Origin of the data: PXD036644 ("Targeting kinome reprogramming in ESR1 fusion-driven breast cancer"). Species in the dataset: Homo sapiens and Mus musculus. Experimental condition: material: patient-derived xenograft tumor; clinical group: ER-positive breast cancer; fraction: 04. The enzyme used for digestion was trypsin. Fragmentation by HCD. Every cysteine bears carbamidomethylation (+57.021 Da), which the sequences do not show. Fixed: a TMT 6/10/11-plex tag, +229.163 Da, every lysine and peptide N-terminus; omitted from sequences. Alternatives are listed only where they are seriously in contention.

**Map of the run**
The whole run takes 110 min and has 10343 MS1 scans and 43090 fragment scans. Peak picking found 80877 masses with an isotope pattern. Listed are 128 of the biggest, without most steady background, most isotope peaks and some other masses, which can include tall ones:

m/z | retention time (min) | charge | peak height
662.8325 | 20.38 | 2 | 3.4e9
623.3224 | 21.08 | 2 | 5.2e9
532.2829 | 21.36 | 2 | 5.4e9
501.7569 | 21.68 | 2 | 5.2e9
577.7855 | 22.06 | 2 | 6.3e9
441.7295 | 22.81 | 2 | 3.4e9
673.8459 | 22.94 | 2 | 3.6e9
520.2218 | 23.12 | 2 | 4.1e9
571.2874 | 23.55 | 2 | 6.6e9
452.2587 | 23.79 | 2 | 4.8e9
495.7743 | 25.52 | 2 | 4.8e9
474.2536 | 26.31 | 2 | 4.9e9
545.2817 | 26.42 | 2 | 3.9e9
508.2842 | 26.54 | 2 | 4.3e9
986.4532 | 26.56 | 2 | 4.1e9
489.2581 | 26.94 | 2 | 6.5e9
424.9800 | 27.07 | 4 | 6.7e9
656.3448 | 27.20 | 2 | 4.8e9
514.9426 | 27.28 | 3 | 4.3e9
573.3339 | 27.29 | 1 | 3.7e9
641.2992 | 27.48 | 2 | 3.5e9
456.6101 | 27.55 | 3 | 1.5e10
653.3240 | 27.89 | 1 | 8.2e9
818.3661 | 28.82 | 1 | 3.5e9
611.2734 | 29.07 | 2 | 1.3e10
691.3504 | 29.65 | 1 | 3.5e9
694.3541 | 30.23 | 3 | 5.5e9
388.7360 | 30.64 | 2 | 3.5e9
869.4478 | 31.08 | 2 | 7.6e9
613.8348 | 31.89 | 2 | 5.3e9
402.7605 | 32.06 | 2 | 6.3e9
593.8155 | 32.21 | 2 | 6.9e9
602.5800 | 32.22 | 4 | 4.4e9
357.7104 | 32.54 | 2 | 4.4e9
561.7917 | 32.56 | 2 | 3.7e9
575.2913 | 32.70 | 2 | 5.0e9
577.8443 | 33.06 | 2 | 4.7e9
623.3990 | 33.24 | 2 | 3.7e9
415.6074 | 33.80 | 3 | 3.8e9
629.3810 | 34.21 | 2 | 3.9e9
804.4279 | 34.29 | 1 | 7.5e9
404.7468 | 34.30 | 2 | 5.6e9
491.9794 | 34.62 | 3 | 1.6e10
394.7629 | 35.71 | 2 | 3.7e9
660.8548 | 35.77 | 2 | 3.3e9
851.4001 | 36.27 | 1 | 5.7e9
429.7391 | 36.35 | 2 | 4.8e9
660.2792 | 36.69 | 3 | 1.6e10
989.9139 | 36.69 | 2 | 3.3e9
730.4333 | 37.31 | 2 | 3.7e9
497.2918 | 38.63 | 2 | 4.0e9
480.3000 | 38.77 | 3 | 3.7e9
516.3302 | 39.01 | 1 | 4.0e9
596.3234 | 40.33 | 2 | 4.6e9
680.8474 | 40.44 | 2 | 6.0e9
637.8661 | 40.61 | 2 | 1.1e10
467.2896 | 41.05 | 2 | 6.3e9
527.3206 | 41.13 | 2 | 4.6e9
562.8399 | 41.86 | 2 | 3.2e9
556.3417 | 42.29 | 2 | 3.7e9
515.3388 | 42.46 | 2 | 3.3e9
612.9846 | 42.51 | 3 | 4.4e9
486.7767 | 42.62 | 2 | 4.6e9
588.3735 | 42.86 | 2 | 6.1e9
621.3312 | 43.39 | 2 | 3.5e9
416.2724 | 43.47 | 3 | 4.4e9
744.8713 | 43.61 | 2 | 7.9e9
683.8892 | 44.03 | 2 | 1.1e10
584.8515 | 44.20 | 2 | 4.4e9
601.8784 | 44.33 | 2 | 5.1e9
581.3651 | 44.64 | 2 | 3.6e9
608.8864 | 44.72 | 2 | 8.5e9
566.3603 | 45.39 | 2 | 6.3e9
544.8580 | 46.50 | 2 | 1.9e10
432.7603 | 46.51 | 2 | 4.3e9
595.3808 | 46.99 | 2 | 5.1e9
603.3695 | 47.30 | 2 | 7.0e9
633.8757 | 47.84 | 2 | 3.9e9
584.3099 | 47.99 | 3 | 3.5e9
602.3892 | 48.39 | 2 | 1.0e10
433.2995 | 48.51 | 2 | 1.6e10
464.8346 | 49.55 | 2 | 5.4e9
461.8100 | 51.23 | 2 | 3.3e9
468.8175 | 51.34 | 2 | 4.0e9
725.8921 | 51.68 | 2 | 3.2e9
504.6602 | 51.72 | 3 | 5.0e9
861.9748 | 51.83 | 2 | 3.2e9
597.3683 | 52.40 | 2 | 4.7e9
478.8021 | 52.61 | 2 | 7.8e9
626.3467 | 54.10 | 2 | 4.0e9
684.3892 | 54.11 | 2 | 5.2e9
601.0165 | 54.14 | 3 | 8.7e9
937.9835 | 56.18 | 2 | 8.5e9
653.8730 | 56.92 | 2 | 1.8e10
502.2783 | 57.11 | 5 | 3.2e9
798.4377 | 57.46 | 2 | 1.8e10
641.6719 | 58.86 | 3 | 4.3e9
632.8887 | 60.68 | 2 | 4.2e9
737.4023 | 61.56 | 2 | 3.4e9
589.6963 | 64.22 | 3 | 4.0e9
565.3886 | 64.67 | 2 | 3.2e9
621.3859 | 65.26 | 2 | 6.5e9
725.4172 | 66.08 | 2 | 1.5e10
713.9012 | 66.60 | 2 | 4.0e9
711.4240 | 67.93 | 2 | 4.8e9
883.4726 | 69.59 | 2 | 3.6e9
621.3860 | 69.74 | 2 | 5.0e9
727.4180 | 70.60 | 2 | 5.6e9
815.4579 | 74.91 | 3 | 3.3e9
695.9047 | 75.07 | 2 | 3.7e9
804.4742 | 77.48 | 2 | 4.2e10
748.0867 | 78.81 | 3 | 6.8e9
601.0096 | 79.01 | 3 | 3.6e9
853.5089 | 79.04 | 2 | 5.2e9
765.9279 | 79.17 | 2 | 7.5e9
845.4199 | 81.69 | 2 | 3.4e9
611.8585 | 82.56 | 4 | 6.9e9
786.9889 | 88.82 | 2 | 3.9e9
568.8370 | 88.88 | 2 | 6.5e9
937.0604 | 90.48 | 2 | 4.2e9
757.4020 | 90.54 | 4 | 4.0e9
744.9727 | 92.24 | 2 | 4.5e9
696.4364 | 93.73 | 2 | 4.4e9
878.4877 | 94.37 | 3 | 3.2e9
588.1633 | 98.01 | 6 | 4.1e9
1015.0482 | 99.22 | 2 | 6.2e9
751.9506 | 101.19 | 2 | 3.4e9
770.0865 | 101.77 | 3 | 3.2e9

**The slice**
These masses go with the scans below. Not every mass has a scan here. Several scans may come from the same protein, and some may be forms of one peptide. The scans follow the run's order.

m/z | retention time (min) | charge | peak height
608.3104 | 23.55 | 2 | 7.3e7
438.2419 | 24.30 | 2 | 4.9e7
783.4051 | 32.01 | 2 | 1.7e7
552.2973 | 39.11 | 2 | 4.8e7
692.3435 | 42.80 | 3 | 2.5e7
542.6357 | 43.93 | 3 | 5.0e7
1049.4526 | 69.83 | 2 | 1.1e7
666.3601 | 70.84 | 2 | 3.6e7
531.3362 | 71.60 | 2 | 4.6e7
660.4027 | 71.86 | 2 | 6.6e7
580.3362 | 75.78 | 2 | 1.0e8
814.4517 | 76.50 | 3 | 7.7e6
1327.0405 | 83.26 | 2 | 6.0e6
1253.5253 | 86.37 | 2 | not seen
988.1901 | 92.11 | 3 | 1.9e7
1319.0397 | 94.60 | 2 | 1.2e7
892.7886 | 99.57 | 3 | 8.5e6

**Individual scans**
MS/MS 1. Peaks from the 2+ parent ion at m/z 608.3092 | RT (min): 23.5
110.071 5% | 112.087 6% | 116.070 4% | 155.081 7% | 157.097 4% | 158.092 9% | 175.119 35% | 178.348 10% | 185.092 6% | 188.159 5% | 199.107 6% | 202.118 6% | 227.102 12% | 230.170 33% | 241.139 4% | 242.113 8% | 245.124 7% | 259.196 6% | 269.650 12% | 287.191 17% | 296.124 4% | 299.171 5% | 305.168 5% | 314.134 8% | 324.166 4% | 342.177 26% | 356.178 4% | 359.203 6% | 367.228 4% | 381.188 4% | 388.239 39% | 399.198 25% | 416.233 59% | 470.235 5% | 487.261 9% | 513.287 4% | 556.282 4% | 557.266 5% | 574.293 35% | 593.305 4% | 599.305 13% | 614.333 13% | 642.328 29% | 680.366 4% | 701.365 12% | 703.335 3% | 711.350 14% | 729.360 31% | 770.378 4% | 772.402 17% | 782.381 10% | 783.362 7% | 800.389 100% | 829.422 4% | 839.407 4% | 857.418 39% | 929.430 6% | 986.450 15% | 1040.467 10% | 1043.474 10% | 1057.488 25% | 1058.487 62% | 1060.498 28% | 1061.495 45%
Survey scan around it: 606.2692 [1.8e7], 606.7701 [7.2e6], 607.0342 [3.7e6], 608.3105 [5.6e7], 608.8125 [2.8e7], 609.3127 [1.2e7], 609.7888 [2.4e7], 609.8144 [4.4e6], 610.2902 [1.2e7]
Interpretation: GEPESAGPSR
Confidence in the match: 99%
Other contenders: none
From: Emerin (EMD, P50402, Homo sapiens)
What each peak is: 416.233 b2, 857.418 b7, 388.239 a2, 574.293 y6, 175.119 y1, 230.170 intact tag, 729.360 b5, 642.328 b4, 342.177 y3-NH3, 399.198 y4-NH3, 287.191 b1, 711.350 b5-H2O, 599.305 p-H2O^2, 614.333 a4, 701.365 a5, 227.102 EP internal, 782.381 b6-H2O, 158.092 y1-NH3, 487.261 y5, 314.134 PES internal, 242.113 GPS internal, 245.124 y2-NH3, 155.081 GP internal, 783.362 y8-NH3, 199.107 EP-CO internal, 259.196 a1, 359.203 y3, 929.430 y9, 185.092 PS internal, 112.087 Imm-R-NH3, 557.266 y6-NH3, 470.235 y5-NH3, 513.287 b3, 829.422 a7, 296.124 PES-H2O internal, 157.097 PS-CO internal, 556.282 y6-H2O, 839.407 b7-H2O, 703.335 y7

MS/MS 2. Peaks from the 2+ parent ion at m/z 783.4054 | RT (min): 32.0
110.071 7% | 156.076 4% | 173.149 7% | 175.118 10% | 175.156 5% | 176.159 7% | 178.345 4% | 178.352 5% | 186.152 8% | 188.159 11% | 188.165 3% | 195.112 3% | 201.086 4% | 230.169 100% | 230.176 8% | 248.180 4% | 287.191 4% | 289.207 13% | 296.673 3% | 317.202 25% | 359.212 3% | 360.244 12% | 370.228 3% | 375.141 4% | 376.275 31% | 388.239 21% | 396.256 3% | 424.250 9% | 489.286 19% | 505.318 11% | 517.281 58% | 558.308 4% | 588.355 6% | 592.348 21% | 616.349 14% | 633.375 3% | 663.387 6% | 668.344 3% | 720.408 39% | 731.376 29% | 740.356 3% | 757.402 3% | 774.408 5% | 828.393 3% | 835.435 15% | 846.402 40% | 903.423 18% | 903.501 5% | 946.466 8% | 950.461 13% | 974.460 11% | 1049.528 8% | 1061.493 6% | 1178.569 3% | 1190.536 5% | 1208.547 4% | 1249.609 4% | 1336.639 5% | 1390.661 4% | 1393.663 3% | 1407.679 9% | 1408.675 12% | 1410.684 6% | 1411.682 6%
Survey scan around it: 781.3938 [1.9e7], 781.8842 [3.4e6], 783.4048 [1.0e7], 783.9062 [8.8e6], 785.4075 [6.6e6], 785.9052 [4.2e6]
Interpretation: SAEVDDGASEK
Confidence in the match: 99%
Other contenders: none
From: HEAT repeat-containing protein 5A (Heatr5a, Q5PRF0, Mus musculus)
What each peak is: 230.169 intact tag, 517.281 b3, 846.402 b6, 720.408 y5, 376.275 y1, 731.376 b5, 317.202 b1, 388.239 b2, 592.348 y3, 489.286 a3, 903.423 b7, 835.435 y6, 616.349 b4, 950.461 y7, 289.207 a1, 360.244 a2, 974.460 b8, 505.318 y2, 946.466 a8, 1049.528 y8, 588.355 a4, 663.387 y4, 1061.493 b9, 1190.536 b10, 1249.609 y10, 201.086 AE internal, 828.393 b6-H2O, 1178.569 y9, 370.228 b2-H2O

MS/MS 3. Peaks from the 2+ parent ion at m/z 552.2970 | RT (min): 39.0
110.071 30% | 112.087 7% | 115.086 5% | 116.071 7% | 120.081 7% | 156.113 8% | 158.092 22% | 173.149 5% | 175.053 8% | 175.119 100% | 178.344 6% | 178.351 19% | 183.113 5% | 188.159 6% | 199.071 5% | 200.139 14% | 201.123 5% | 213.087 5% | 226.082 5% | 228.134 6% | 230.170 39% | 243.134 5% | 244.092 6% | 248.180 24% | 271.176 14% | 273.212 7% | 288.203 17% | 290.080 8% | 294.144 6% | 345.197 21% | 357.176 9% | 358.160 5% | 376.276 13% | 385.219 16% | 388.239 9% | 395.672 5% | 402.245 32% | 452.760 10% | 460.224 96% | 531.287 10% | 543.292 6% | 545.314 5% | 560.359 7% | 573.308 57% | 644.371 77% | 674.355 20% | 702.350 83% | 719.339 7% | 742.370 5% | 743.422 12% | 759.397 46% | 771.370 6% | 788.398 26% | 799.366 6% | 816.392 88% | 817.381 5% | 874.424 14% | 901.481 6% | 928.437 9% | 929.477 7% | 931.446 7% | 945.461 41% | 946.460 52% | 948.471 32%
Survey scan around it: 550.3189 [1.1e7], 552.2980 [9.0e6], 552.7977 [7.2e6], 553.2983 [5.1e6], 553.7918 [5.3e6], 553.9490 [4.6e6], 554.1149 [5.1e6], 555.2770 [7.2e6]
Interpretation: DDLENIR
Confidence in the match: 99%
Other contenders: none
From: Integrin beta-5 (Itgb5, O70309, Mus musculus)
What each peak is: 175.119 y1, 460.224 b2, 816.392 b5, 702.350 b4, 644.371 y5, 573.308 b3, 759.397 y6, 230.170 intact tag, 402.245 y3, 788.398 a5, 158.092 y1-NH3, 345.197 b1, 674.355 a4, 288.203 y2, 385.219 y3-NH3, 271.176 y2-NH3, 200.139 NI-CO internal, 531.287 y4, 357.176 LEN internal, 112.087 Imm-R-NH3, 929.477 b6, 228.134 NI internal, 543.292 p-H2O^2, 799.366 b5-NH3, 901.481 a6, 244.092 EN internal, 545.314 a3, 243.134 LE internal, 742.370 y6-NH3, 226.082 EN-H2O internal, 358.160 DLE internal

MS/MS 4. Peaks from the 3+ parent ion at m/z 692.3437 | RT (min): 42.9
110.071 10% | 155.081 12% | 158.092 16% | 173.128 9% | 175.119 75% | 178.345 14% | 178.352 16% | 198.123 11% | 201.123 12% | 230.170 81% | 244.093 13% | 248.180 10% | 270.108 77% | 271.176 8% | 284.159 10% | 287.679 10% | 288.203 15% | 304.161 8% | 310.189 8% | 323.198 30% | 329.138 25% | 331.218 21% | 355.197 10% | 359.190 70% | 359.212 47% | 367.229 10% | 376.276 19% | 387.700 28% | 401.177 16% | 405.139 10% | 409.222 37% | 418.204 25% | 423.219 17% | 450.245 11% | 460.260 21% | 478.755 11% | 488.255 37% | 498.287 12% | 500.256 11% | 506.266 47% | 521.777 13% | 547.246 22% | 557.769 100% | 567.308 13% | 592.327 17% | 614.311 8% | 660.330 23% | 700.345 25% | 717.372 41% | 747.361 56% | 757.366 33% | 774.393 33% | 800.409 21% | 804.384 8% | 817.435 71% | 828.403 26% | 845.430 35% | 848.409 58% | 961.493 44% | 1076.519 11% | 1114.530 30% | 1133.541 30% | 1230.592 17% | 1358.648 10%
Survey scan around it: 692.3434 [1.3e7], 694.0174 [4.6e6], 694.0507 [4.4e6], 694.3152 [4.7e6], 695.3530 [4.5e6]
Interpretation: RESDGAPGDLTSLENER
Confidence in the match: 99%
Other contenders: none
From: Sorbin and SH3 domain-containing protein 1 (SORBS1, Q9BX66, Homo sapiens)
What each peak is: 557.769 b9^2, 230.170 intact tag, 270.108 PGD internal, 175.119 y1, 817.435 a6, 359.190 b4^2, 848.409 y7, 747.361 y6, 961.493 y8, 717.372 b4, 845.430 b6, 757.366 b5-NH3, 774.393 b5, 1133.541 y10, 1114.530 b9, 387.700 b5^2, 828.403 b6-NH3, 700.345 b4-NH3, 418.204 y3, 660.330 y5, 547.246 y4, 1230.592 y11, 423.219 b6^2, 401.177 y3-NH3, 158.092 y1-NH3, 244.093 EN internal, 155.081 PG internal, 201.123 SL internal, 498.287 b2-NH3, 1076.519 y9, 500.256 b8^2, 1358.648 y13, 173.128 SL-CO internal, 304.161 y2, 614.311 b10^2

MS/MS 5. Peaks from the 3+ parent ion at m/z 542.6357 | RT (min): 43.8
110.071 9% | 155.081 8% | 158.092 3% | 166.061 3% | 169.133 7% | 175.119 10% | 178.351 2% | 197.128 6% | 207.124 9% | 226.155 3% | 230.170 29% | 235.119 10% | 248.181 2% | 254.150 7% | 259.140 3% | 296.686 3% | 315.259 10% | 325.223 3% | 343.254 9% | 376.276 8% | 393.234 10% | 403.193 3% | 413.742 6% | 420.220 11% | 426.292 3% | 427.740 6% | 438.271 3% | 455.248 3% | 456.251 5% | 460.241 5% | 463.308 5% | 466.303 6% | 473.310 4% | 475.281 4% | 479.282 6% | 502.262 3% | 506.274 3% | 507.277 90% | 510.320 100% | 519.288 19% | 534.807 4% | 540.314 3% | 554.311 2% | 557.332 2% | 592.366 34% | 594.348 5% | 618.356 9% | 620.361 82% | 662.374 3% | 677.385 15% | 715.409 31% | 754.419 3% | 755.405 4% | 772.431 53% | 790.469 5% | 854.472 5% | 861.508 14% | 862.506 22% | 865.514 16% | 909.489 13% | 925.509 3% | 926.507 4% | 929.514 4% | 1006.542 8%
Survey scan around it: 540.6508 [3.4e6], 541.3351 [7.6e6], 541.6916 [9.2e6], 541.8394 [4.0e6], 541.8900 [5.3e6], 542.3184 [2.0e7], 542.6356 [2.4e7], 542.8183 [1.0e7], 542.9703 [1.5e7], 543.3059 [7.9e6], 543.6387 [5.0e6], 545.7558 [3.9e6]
Interpretation: YNIPHGPVVGSTR
Confidence in the match: 99%
Other contenders: none
From: Emerin (EMD, P50402, Homo sapiens)
What each peak is: 507.277 b2, 620.361 b3, 772.431 y8, 592.366 a3, 715.409 y7, 230.170 intact tag, 519.288 y5, 909.489 y9, 420.220 y4, 393.234 b1, 235.119 PH internal, 175.119 y1, 110.071 Imm-H, 207.124 PH-CO internal, 618.356 y6, 1006.542 y10, 155.081 GP internal, 169.133 PV-CO internal, 254.150 GPV internal, 479.282 a2, 427.740 b5^2, 197.128 PV internal, 456.251 b6^2, 854.472 b5, 755.405 y8-NH3, 754.419 y8-H2O, 455.248 y9^2, 502.262 y5-NH3, 403.193 y4-NH3, 158.092 y1-NH3, 259.140 y2-NH3, 554.311 b8^2

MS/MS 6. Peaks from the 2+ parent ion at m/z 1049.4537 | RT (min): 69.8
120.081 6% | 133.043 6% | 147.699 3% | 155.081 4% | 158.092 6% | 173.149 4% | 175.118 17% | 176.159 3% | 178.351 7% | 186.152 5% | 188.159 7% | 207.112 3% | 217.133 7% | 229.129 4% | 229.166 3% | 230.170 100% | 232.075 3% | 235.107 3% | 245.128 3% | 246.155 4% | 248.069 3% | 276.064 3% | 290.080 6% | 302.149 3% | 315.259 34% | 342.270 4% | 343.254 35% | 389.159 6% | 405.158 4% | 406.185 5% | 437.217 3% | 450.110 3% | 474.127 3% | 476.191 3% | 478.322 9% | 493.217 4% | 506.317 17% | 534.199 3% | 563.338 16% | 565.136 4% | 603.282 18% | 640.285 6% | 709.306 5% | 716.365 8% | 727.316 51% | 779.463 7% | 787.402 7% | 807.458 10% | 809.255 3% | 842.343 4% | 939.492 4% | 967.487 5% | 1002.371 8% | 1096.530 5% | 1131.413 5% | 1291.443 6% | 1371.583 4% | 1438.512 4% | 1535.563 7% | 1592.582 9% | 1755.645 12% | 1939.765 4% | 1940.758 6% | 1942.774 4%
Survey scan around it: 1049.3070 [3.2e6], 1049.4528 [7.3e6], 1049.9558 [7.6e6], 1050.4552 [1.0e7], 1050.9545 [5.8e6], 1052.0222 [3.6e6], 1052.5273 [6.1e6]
Interpretation: IYGPFCECDSFSCAR
Confidence in the match: 99%
Other contenders: none
From: Integrin beta-5 (Itgb5, O70309, Mus musculus)
What each peak is: 230.170 intact tag, 727.316 y6, 343.254 b1, 315.259 a1, 175.118 y1, 506.317 b2, 563.338 b3, 1755.645 y14, 807.458 b5, 1592.582 y13, 478.322 a2, 1002.371 y8, 217.133 PF-CO internal, 1535.563 y12, 779.463 a5, 120.081 Imm-F, 133.043 Imm-C(cam), 389.159 y3-NH3, 640.285 y5, 1291.443 y10, 290.080 CE internal, 158.092 y1-NH3, 967.487 b6, 1131.413 y9, 406.185 y3, 1096.530 b7, 709.306 y6-H2O, 1371.583 b9, 1438.512 y11, 229.129 y2-NH3, 155.081 GP internal, 939.492 a6, 842.343 y7, 246.155 y2, 565.136 CECD internal, 405.158 PFC internal, 493.217 y4, 232.075 CA internal, 476.191 y4-NH3, 276.064 CD internal, 534.199 PFCE internal, 235.107 SF internal, 809.255 PFCECD internal, 302.149 GPF internal, 450.110 CEC internal, 248.069 SC internal, 207.112 SF-CO internal, 245.128 PF internal

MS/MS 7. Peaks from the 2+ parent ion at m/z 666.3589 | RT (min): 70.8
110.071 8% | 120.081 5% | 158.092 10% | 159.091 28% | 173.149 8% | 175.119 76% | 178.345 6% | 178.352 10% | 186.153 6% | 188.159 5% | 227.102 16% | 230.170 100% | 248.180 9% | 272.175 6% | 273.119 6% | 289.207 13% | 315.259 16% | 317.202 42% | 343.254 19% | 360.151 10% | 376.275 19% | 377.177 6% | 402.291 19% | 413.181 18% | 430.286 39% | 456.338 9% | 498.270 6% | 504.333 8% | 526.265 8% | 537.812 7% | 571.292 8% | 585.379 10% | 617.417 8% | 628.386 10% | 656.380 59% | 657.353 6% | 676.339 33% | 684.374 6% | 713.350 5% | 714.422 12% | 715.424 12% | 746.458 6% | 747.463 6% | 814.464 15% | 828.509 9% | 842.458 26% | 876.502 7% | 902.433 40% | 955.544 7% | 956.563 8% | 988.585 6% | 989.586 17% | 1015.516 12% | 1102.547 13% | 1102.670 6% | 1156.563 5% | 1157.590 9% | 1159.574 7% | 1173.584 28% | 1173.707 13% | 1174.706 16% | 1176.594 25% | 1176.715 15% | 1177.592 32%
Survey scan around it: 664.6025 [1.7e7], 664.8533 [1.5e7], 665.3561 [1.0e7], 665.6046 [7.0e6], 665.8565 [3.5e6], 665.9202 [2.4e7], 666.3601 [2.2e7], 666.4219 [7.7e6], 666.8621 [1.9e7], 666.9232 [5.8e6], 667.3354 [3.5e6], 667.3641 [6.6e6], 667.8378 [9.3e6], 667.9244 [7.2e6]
Interpretation: SLPEWLSDR
Confidence in the match: 99%
Other contenders: none
From: Nucleolar protein 10 (NOL10, Q9BSC4, Homo sapiens)
What each peak is: 230.170 intact tag, 175.119 y1, 656.380 b4, 317.202 b1, 902.433 y7, 430.286 b2, 676.339 y5, 159.091 Imm-W, 842.458 b5, 402.291 a2, 413.181 PEW internal, 227.102 PE internal, 814.464 a5, 289.207 a1, 1015.516 y8, 158.092 y1-NH3, 628.386 a4, 360.151 y3-NH3, 526.265 LPEW internal, 955.544 b6, 657.353 p-H2O^2, 273.119 y2-NH3, 377.177 y3

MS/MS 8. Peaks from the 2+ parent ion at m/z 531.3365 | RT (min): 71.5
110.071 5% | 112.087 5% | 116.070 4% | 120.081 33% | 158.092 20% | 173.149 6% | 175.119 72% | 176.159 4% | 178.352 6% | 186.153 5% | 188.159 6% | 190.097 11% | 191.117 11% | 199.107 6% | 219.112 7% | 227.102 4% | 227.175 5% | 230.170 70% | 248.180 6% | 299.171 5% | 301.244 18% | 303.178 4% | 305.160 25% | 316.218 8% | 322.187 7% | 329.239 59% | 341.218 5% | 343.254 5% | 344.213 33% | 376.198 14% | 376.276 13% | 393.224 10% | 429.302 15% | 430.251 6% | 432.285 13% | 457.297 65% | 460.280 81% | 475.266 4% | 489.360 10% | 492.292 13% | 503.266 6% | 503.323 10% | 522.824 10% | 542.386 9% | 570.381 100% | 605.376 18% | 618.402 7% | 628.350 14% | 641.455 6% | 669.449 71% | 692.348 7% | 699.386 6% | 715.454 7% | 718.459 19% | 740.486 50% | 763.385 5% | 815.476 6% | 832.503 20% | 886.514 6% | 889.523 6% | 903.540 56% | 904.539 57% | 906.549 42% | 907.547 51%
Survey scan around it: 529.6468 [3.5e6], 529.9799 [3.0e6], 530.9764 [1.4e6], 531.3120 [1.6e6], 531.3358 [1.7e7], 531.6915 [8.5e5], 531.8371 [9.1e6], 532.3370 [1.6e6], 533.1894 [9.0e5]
Interpretation: NLLVAFR
Confidence in the match: 99%
Other contenders: none
From: MMS19 nucleotide excision repair protein homolog (MMS19, Q96T76, Homo sapiens)
What each peak is: 570.381 b3, 175.119 y1, 669.449 b4, 230.170 intact tag, 457.297 b2, 740.486 b5, 120.081 Imm-F, 344.213 b1, 305.160 y2-NH3, 158.092 y1-NH3, 718.459 y6, 605.376 y5, 429.302 a2, 376.198 y3-NH3, 492.292 y4, 191.117 AF-CO internal, 522.824 p-NH3^2, 393.224 y3, 542.386 a3, 316.218 a1, 322.187 y2, 219.112 AF internal, 641.455 a4, 227.175 LL internal, 112.087 Imm-R-NH3, 475.266 y4-NH3

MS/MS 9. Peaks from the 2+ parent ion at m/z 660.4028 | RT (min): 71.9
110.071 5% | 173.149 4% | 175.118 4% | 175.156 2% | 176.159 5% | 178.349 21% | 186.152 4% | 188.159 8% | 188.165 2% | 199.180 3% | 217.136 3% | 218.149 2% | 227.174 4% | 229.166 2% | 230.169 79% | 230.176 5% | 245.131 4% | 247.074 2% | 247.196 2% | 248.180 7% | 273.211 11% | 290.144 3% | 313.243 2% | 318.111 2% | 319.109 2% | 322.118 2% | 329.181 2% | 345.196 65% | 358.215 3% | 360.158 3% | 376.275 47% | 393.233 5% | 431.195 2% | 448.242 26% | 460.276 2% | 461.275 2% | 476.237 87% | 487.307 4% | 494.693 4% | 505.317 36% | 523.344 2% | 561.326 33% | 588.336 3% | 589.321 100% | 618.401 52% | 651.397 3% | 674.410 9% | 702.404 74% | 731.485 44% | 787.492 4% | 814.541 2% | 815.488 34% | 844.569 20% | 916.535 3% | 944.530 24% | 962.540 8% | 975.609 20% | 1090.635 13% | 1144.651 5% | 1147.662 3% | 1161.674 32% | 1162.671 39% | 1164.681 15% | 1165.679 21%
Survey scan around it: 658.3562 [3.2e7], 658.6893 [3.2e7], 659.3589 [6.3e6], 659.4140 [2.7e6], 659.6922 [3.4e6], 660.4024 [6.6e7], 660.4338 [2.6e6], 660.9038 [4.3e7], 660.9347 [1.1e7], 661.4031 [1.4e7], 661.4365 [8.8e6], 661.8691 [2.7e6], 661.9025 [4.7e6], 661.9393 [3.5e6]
Interpretation: DMIILEK
Confidence in the match: 99%
Other contenders: none
From: Mitochondrial calcium uniporter regulator 1 (MCUR1, Q96AQ8, Homo sapiens)
What each peak is: 589.321 b3, 476.237 b2, 230.169 intact tag, 702.404 b4, 345.196 b1, 618.401 y3, 376.275 y1, 731.485 y4, 505.317 y2, 815.488 b5, 561.326 a3, 448.242 a2, 944.530 b6, 975.609 y6, 844.569 y5, 674.410 a4, 787.492 a5, 245.131 MI internal, 487.307 y2-H2O, 227.174 II internal, 358.215 MII internal, 217.136 MI-CO internal, 651.397 p-H2O^2, 199.180 II-CO internal, 916.535 a6

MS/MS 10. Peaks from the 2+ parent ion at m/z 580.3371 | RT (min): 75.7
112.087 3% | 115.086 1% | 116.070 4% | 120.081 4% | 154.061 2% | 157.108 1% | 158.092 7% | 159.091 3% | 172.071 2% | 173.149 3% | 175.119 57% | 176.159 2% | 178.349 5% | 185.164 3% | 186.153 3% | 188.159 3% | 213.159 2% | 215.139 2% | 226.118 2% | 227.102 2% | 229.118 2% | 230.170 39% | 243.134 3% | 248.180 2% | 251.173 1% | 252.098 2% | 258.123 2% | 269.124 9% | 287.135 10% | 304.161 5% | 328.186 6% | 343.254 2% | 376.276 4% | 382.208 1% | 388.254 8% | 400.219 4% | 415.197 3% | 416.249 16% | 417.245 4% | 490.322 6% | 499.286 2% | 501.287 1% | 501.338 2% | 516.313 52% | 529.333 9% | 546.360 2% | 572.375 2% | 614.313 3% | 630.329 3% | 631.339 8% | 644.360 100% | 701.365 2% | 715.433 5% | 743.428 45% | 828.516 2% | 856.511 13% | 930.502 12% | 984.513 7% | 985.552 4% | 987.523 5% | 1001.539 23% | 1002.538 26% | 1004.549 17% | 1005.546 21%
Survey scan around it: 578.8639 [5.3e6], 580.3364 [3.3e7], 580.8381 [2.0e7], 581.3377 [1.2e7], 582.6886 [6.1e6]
Interpretation: WLDVIER
Confidence in the match: 99%
Other contenders: none
From: TBC1 domain family member 10A (TBC1D10A, Q9BXI6, Homo sapiens)
What each peak is: 644.360 b3, 175.119 y1, 516.313 y4, 743.428 b4, 230.170 intact tag, 416.249 b1, 856.511 b5, 287.135 y2-NH3, 529.333 b2, 388.254 a1, 631.339 y5, 158.092 y1-NH3, 328.186 LDV internal, 304.161 y2, 715.433 a4, 985.552 b6, 400.219 y3-NH3, 417.245 y3, 243.134 IE internal, 112.087 Imm-R-NH3, 185.164 VI-CO internal, 159.091 Imm-W, 614.313 y5-NH3, 828.516 a5, 213.159 VI internal, 215.139 IE-CO internal, 501.338 a2, 499.286 y4-NH3, 229.118 LD internal, 157.108 y1-H2O

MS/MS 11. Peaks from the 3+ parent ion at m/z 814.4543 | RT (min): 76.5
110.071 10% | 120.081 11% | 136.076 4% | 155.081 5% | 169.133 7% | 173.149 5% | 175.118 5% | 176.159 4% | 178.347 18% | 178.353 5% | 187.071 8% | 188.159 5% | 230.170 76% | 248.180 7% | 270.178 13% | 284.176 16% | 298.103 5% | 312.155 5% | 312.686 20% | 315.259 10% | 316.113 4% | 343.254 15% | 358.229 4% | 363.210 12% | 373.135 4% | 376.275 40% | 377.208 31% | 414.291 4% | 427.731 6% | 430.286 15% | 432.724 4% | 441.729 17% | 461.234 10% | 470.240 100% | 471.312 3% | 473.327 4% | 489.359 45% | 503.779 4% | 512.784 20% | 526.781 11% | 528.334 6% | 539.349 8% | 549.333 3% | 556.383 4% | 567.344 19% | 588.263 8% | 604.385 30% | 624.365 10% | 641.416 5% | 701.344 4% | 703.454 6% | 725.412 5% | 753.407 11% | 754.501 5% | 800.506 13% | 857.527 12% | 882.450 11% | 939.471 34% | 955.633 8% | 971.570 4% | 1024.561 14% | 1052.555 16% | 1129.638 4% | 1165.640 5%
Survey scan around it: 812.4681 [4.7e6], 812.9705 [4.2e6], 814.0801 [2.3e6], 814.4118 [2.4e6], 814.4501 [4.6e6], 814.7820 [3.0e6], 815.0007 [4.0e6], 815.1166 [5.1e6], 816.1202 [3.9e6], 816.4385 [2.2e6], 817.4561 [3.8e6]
Interpretation: LSHGEEGIIFGTNGPVDLK
Confidence in the match: 99%
Other contenders: none
From: Caspase-3 (CASP3, P42574, Homo sapiens)
What each peak is: 470.240 b7^2, 230.170 intact tag, 489.359 y2, 376.275 y1, 939.471 b7, 377.208 b5^2, 604.385 y3, 312.686 b4^2, 567.344 b3, 441.729 b6^2, 284.176 b3^2, 1052.555 b8, 430.286 b2, 343.254 b1, 1024.561 a8, 800.506 y5, 857.527 y6, 526.781 b8^2, 882.450 b6, 120.081 Imm-F, 753.407 b5, 315.259 a1, 461.234 b7-H2O^2, 624.365 b4, 110.071 Imm-H, 187.071 GE internal, 539.349 a3, 703.454 y4, 725.412 a5, 298.103 GEE-H2O internal, 155.081 GP internal, 1165.640 b9, 312.155 PVD internal, 971.570 y7, 1129.638 y9, 373.135 GEEG internal, 316.113 GEE internal, 432.724 b6-H2O^2, 549.333 b3-H2O

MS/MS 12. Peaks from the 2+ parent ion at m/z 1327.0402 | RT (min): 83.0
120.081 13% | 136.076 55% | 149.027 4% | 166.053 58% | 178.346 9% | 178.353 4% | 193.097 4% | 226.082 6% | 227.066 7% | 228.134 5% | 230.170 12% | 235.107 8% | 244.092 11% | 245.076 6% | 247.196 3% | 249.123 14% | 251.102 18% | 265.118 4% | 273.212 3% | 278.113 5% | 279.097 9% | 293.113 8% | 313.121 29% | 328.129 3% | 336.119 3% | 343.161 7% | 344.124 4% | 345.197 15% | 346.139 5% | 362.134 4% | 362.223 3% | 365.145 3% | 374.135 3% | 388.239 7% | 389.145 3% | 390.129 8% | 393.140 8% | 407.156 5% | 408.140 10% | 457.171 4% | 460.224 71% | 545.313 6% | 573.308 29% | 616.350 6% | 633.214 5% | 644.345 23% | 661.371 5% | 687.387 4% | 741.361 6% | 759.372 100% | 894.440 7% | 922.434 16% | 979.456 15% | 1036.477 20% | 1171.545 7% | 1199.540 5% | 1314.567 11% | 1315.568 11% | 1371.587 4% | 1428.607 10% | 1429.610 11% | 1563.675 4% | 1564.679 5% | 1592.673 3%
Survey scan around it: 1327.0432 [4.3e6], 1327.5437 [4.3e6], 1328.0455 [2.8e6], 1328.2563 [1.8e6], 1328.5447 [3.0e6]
Interpretation: DDLADYGGYDGGYVQDYEDFM(+15.99)
Confidence in the match: 99%
Other contenders: none
From: Eukaryotic translation initiation factor 3 subunit J (EIF3J, O75822, Homo sapiens)
What each peak is: 759.372 b5, 460.224 b2, 166.053 y1, 136.076 Imm-Y, 313.121 y2, 573.308 b3, 644.345 b4, 1036.477 b8, 251.102 DY-CO internal, 922.434 b6, 979.456 b7, 345.197 b1, 249.123 y2-CH4SO, 120.081 Imm-F, 230.170 intact tag, 1429.610 b12 M+1, 1315.568 b10 M+1, 244.092 QD internal, 1314.567 b10, 408.140 DYE internal, 1428.607 b12, 279.097 DY internal, 390.129 DYE-H2O internal, 293.113 YE internal, 393.140 DYGG internal, 894.440 a6, 1171.545 a9, 343.161 VQD internal, 227.066 ED-H2O internal, 616.350 a4, 545.313 a3, 245.076 ED internal, 741.361 b5-H2O, 278.113 YGG internal, 407.156 QDY internal, 1199.540 b9, 228.134 VQ internal, 265.118 YE-CO internal, 1371.587 b11, 336.119 DYG internal

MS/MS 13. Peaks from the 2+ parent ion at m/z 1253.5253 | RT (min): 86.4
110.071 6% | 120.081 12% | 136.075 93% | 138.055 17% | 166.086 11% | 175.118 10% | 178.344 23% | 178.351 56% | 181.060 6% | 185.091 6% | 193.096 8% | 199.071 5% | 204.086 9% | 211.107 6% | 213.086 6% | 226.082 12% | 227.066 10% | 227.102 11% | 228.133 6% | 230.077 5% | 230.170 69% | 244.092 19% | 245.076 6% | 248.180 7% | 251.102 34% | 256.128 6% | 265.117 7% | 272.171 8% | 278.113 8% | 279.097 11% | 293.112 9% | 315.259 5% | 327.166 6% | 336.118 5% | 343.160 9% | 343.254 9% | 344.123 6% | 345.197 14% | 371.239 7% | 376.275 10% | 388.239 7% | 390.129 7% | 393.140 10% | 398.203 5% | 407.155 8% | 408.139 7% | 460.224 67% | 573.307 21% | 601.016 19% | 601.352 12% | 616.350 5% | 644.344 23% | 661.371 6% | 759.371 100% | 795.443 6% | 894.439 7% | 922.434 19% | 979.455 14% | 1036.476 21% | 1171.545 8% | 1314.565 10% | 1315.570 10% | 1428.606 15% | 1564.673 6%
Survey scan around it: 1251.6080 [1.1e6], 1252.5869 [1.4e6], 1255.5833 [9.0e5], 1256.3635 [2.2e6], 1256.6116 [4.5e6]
Against scan 12, the neutral mass is about 147.03 Da lighter. Shared peaks include scan 12's b3, b4, b5, b6, b7, b8, b10 and b12. Shifted by that mass: that scan's y2 to 166.086 (y1 here).
Interpretation: DDLADYGGYDGGYVQDYEDF
Confidence in the match: 99%
Other contenders: none
From: Eukaryotic translation initiation factor 3 subunit J (EIF3J, O75822, Homo sapiens)
What each peak is: 759.371 b5, 136.075 Imm-Y, 230.170 intact tag, 460.224 b2, 251.102 DY-CO internal, 644.344 b4, 1036.476 b8, 573.307 b3, 922.434 b6, 244.092 QD internal, 1428.606 b12, 345.197 b1, 979.455 b7, 120.081 Imm-F, 279.097 DY internal, 166.086 y1, 1315.570 b10 M+1, 227.066 ED-H2O internal, 393.140 DYGG internal, 1314.565 b10, 293.112 YE internal, 343.160 VQD internal, 278.113 YGG internal, 407.155 QDY internal, 390.129 DYE-H2O internal, 894.439 a6, 408.139 DYE internal, 265.117 YE-CO internal, 228.133 VQ internal, 245.076 ED internal, 336.118 DYG internal, 616.350 a4, 230.077 DGG internal

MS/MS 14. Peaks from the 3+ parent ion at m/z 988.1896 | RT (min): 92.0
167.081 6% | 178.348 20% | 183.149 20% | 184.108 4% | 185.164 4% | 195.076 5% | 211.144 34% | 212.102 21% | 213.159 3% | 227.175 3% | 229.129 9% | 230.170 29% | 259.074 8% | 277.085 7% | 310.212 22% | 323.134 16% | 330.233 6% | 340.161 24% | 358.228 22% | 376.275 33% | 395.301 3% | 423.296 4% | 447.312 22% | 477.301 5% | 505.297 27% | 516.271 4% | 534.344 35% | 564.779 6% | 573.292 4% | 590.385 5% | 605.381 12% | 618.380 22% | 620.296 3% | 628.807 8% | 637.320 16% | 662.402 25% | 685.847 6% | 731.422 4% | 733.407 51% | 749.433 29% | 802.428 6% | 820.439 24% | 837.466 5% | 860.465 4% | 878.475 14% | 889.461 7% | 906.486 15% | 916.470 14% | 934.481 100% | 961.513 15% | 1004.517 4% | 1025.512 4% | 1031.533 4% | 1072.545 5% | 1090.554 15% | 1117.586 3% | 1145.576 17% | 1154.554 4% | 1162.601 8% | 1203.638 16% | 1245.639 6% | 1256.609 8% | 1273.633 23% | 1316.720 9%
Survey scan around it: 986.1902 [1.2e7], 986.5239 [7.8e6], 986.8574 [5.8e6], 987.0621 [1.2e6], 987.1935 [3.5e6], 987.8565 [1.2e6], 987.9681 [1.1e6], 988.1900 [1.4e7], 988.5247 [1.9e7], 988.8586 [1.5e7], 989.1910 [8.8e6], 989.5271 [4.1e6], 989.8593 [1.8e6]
Interpretation: QFIDSNPNQPLVILEM(+15.99)ESGASAK
Confidence in the match: 99%
Other contenders: none
From: Alanine--tRNA ligase, cytoplasmic (AARS1, P49588, Homo sapiens)
What each peak is: 934.481 b6, 733.407 b4, 534.344 y3, 211.144 PL internal, 376.275 y1, 749.433 y6, 230.170 intact tag, 505.297 b2, 662.402 y5, 340.161 PNQ internal, 820.439 b5, 1273.633 b9, 310.212 PLV internal, 447.312 y2, 618.380 b3, 358.228 b1, 212.102 NP internal, 183.149 PL-CO internal, 1145.576 b8, 1203.638 y10-CH4SO, 961.513 y8-CH4SO, 906.486 a6, 1090.554 y9-CH4SO, 916.470 b6-H2O, 878.475 y7, 605.381 y4, 1316.720 y11-CH4SO, 259.074 EM(+15.99)-H2O internal, 1256.609 b9-NH3, 277.085 EM(+15.99) internal, 802.428 b5-H2O, 330.233 a1, 1245.639 a9, 590.385 a3, 477.301 a2, 423.296 PLVI internal, 1031.533 b7, 860.465 y7-H2O, 185.164 LV-CO internal, 1154.554 y9, 184.108 NP-CO internal, 731.422 y6-H2O, 1025.512 y8, 213.159 LV internal, 227.175 IL internal, 1117.586 a8

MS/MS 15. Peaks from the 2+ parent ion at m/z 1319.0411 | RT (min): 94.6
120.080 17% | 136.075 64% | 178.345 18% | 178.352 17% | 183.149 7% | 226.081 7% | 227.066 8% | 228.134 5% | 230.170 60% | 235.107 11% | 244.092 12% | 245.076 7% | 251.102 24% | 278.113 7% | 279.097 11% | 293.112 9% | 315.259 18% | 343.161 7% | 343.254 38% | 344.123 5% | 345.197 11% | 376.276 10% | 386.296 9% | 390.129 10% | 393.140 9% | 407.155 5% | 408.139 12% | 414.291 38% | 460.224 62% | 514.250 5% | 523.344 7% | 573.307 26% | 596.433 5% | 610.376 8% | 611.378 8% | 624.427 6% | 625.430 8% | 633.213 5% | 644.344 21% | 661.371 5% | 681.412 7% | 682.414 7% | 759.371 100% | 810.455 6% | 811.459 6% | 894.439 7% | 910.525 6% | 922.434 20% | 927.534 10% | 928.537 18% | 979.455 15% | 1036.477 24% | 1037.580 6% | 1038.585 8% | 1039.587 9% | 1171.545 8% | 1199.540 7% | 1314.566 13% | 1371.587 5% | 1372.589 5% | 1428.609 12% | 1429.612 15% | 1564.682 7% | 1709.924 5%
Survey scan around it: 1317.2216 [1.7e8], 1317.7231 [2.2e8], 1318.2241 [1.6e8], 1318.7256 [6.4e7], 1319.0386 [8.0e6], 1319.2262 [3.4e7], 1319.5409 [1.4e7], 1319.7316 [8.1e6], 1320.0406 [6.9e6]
Relative to scan 12, this peptide measures about 16.00 Da lighter. Recurring here: scan 12's b5, b6, b7, b8, b9, b10, b11 and b12.
Interpretation: DDLADYGGYDGGYVQDYEDFM
Confidence in the match: 99%
Other contenders: none
From: Eukaryotic translation initiation factor 3 subunit J (EIF3J, O75822, Homo sapiens)
What each peak is: 759.371 b5, 136.075 Imm-Y, 460.224 b2, 230.170 intact tag, 573.307 b3, 1036.477 b8, 251.102 DY-CO internal, 644.344 b4, 922.434 b6, 120.080 Imm-F, 979.455 b7, 1429.612 b12 M+1, 1314.566 b10, 408.139 DYE internal, 244.092 QD internal, 1428.609 b12, 279.097 DY internal, 345.197 b1, 390.129 DYE-H2O internal, 293.112 YE internal, 393.140 DYGG internal, 227.066 ED-H2O internal, 1171.545 a9, 1199.540 b9, 894.439 a6, 245.076 ED internal, 278.113 YGG internal, 343.161 VQD internal, 1372.589 b11 M+1, 1371.587 b11, 407.155 QDY internal, 228.134 VQ internal

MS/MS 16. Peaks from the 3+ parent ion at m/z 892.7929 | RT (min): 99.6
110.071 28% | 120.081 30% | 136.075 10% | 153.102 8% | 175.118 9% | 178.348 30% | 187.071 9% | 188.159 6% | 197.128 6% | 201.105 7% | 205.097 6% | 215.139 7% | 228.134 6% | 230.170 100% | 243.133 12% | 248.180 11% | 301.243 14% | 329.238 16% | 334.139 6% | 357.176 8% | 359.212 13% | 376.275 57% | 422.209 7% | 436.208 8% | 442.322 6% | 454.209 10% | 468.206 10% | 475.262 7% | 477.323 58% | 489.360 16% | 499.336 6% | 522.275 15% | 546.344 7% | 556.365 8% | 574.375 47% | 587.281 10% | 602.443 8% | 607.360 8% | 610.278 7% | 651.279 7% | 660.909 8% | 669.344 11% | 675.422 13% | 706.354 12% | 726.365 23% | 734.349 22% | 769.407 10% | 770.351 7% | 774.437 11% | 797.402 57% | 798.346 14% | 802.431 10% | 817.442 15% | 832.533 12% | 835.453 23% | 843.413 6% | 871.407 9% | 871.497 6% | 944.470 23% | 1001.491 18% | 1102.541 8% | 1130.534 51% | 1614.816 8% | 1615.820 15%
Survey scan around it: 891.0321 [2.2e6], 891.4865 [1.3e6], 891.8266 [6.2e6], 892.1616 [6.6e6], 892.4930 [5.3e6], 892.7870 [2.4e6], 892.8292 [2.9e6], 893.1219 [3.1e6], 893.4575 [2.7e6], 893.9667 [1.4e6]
Interpretation: M(+15.99)CNFHYQGFVDSITELLK
Confidence in the match: 90%
Other contenders: none
From: Exocyst complex component 6B (EXOC6B, Q9Y2D4, Homo sapiens)
What each peak is: 230.170 intact tag, 376.275 y1, 120.081 Imm-F, 110.071 Imm-H, 734.349 b4-CH4SO, 489.360 y2, 798.346 b4, 832.533 y5, 468.206 b5^2, 136.075 Imm-Y, 587.281 b3-CH4SO, 871.407 b5-CH4SO, 602.443 y3, 651.279 b3, 770.351 a4

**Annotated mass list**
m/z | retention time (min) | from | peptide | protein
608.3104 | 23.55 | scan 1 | GEPESAGPSR | EMD
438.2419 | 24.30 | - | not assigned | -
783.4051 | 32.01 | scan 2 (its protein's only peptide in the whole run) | SAEVDDGASEK | Heatr5a (rests on one peptide)
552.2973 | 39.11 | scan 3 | DDLENIR | Itgb5
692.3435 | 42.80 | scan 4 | RESDGAPGDLTSLENER | SORBS1
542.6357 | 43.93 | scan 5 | YNIPHGPVVGSTR | EMD
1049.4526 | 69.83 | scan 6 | IYGPFCECDSFSCAR | Itgb5
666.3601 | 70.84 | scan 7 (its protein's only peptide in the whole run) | SLPEWLSDR | NOL10 (rests on one peptide)
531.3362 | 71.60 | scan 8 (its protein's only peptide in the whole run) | NLLVAFR | MMS19 (rests on one peptide)
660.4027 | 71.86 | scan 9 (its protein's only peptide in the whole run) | DMIILEK | MCUR1 (rests on one peptide)
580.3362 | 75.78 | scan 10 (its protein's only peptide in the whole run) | WLDVIER | TBC1D10A (rests on one peptide)
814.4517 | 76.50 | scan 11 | LSHGEEGIIFGTNGPVDLK | CASP3
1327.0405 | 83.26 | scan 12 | DDLADYGGYDGGYVQDYEDFM(+15.99) | EIF3J
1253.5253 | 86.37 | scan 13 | DDLADYGGYDGGYVQDYEDF | EIF3J
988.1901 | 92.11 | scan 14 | QFIDSNPNQPLVILEM(+15.99)ESGASAK | AARS1
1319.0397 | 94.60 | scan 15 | DDLADYGGYDGGYVQDYEDFM | EIF3J
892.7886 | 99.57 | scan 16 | M(+15.99)CNFHYQGFVDSITELLK | EXOC6B

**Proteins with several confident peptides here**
- Scans 1 and 5: 2 peptides of Emerin (EMD, P50402, Homo sapiens). These scans cover residues 19-31 and 106-115 of its 254 residues.
- Scans 3 and 6: 2 peptides of Integrin beta-5 (Itgb5, O70309, Mus musculus). These scans cover residues 152-158 and 543-557 of its 798 residues.
- Scans 12, 13 and 15: 2 peptides of Eukaryotic translation initiation factor 3 subunit J (EIF3J, O75822, Homo sapiens). These scans cover residues 238-258 of its 258 residues.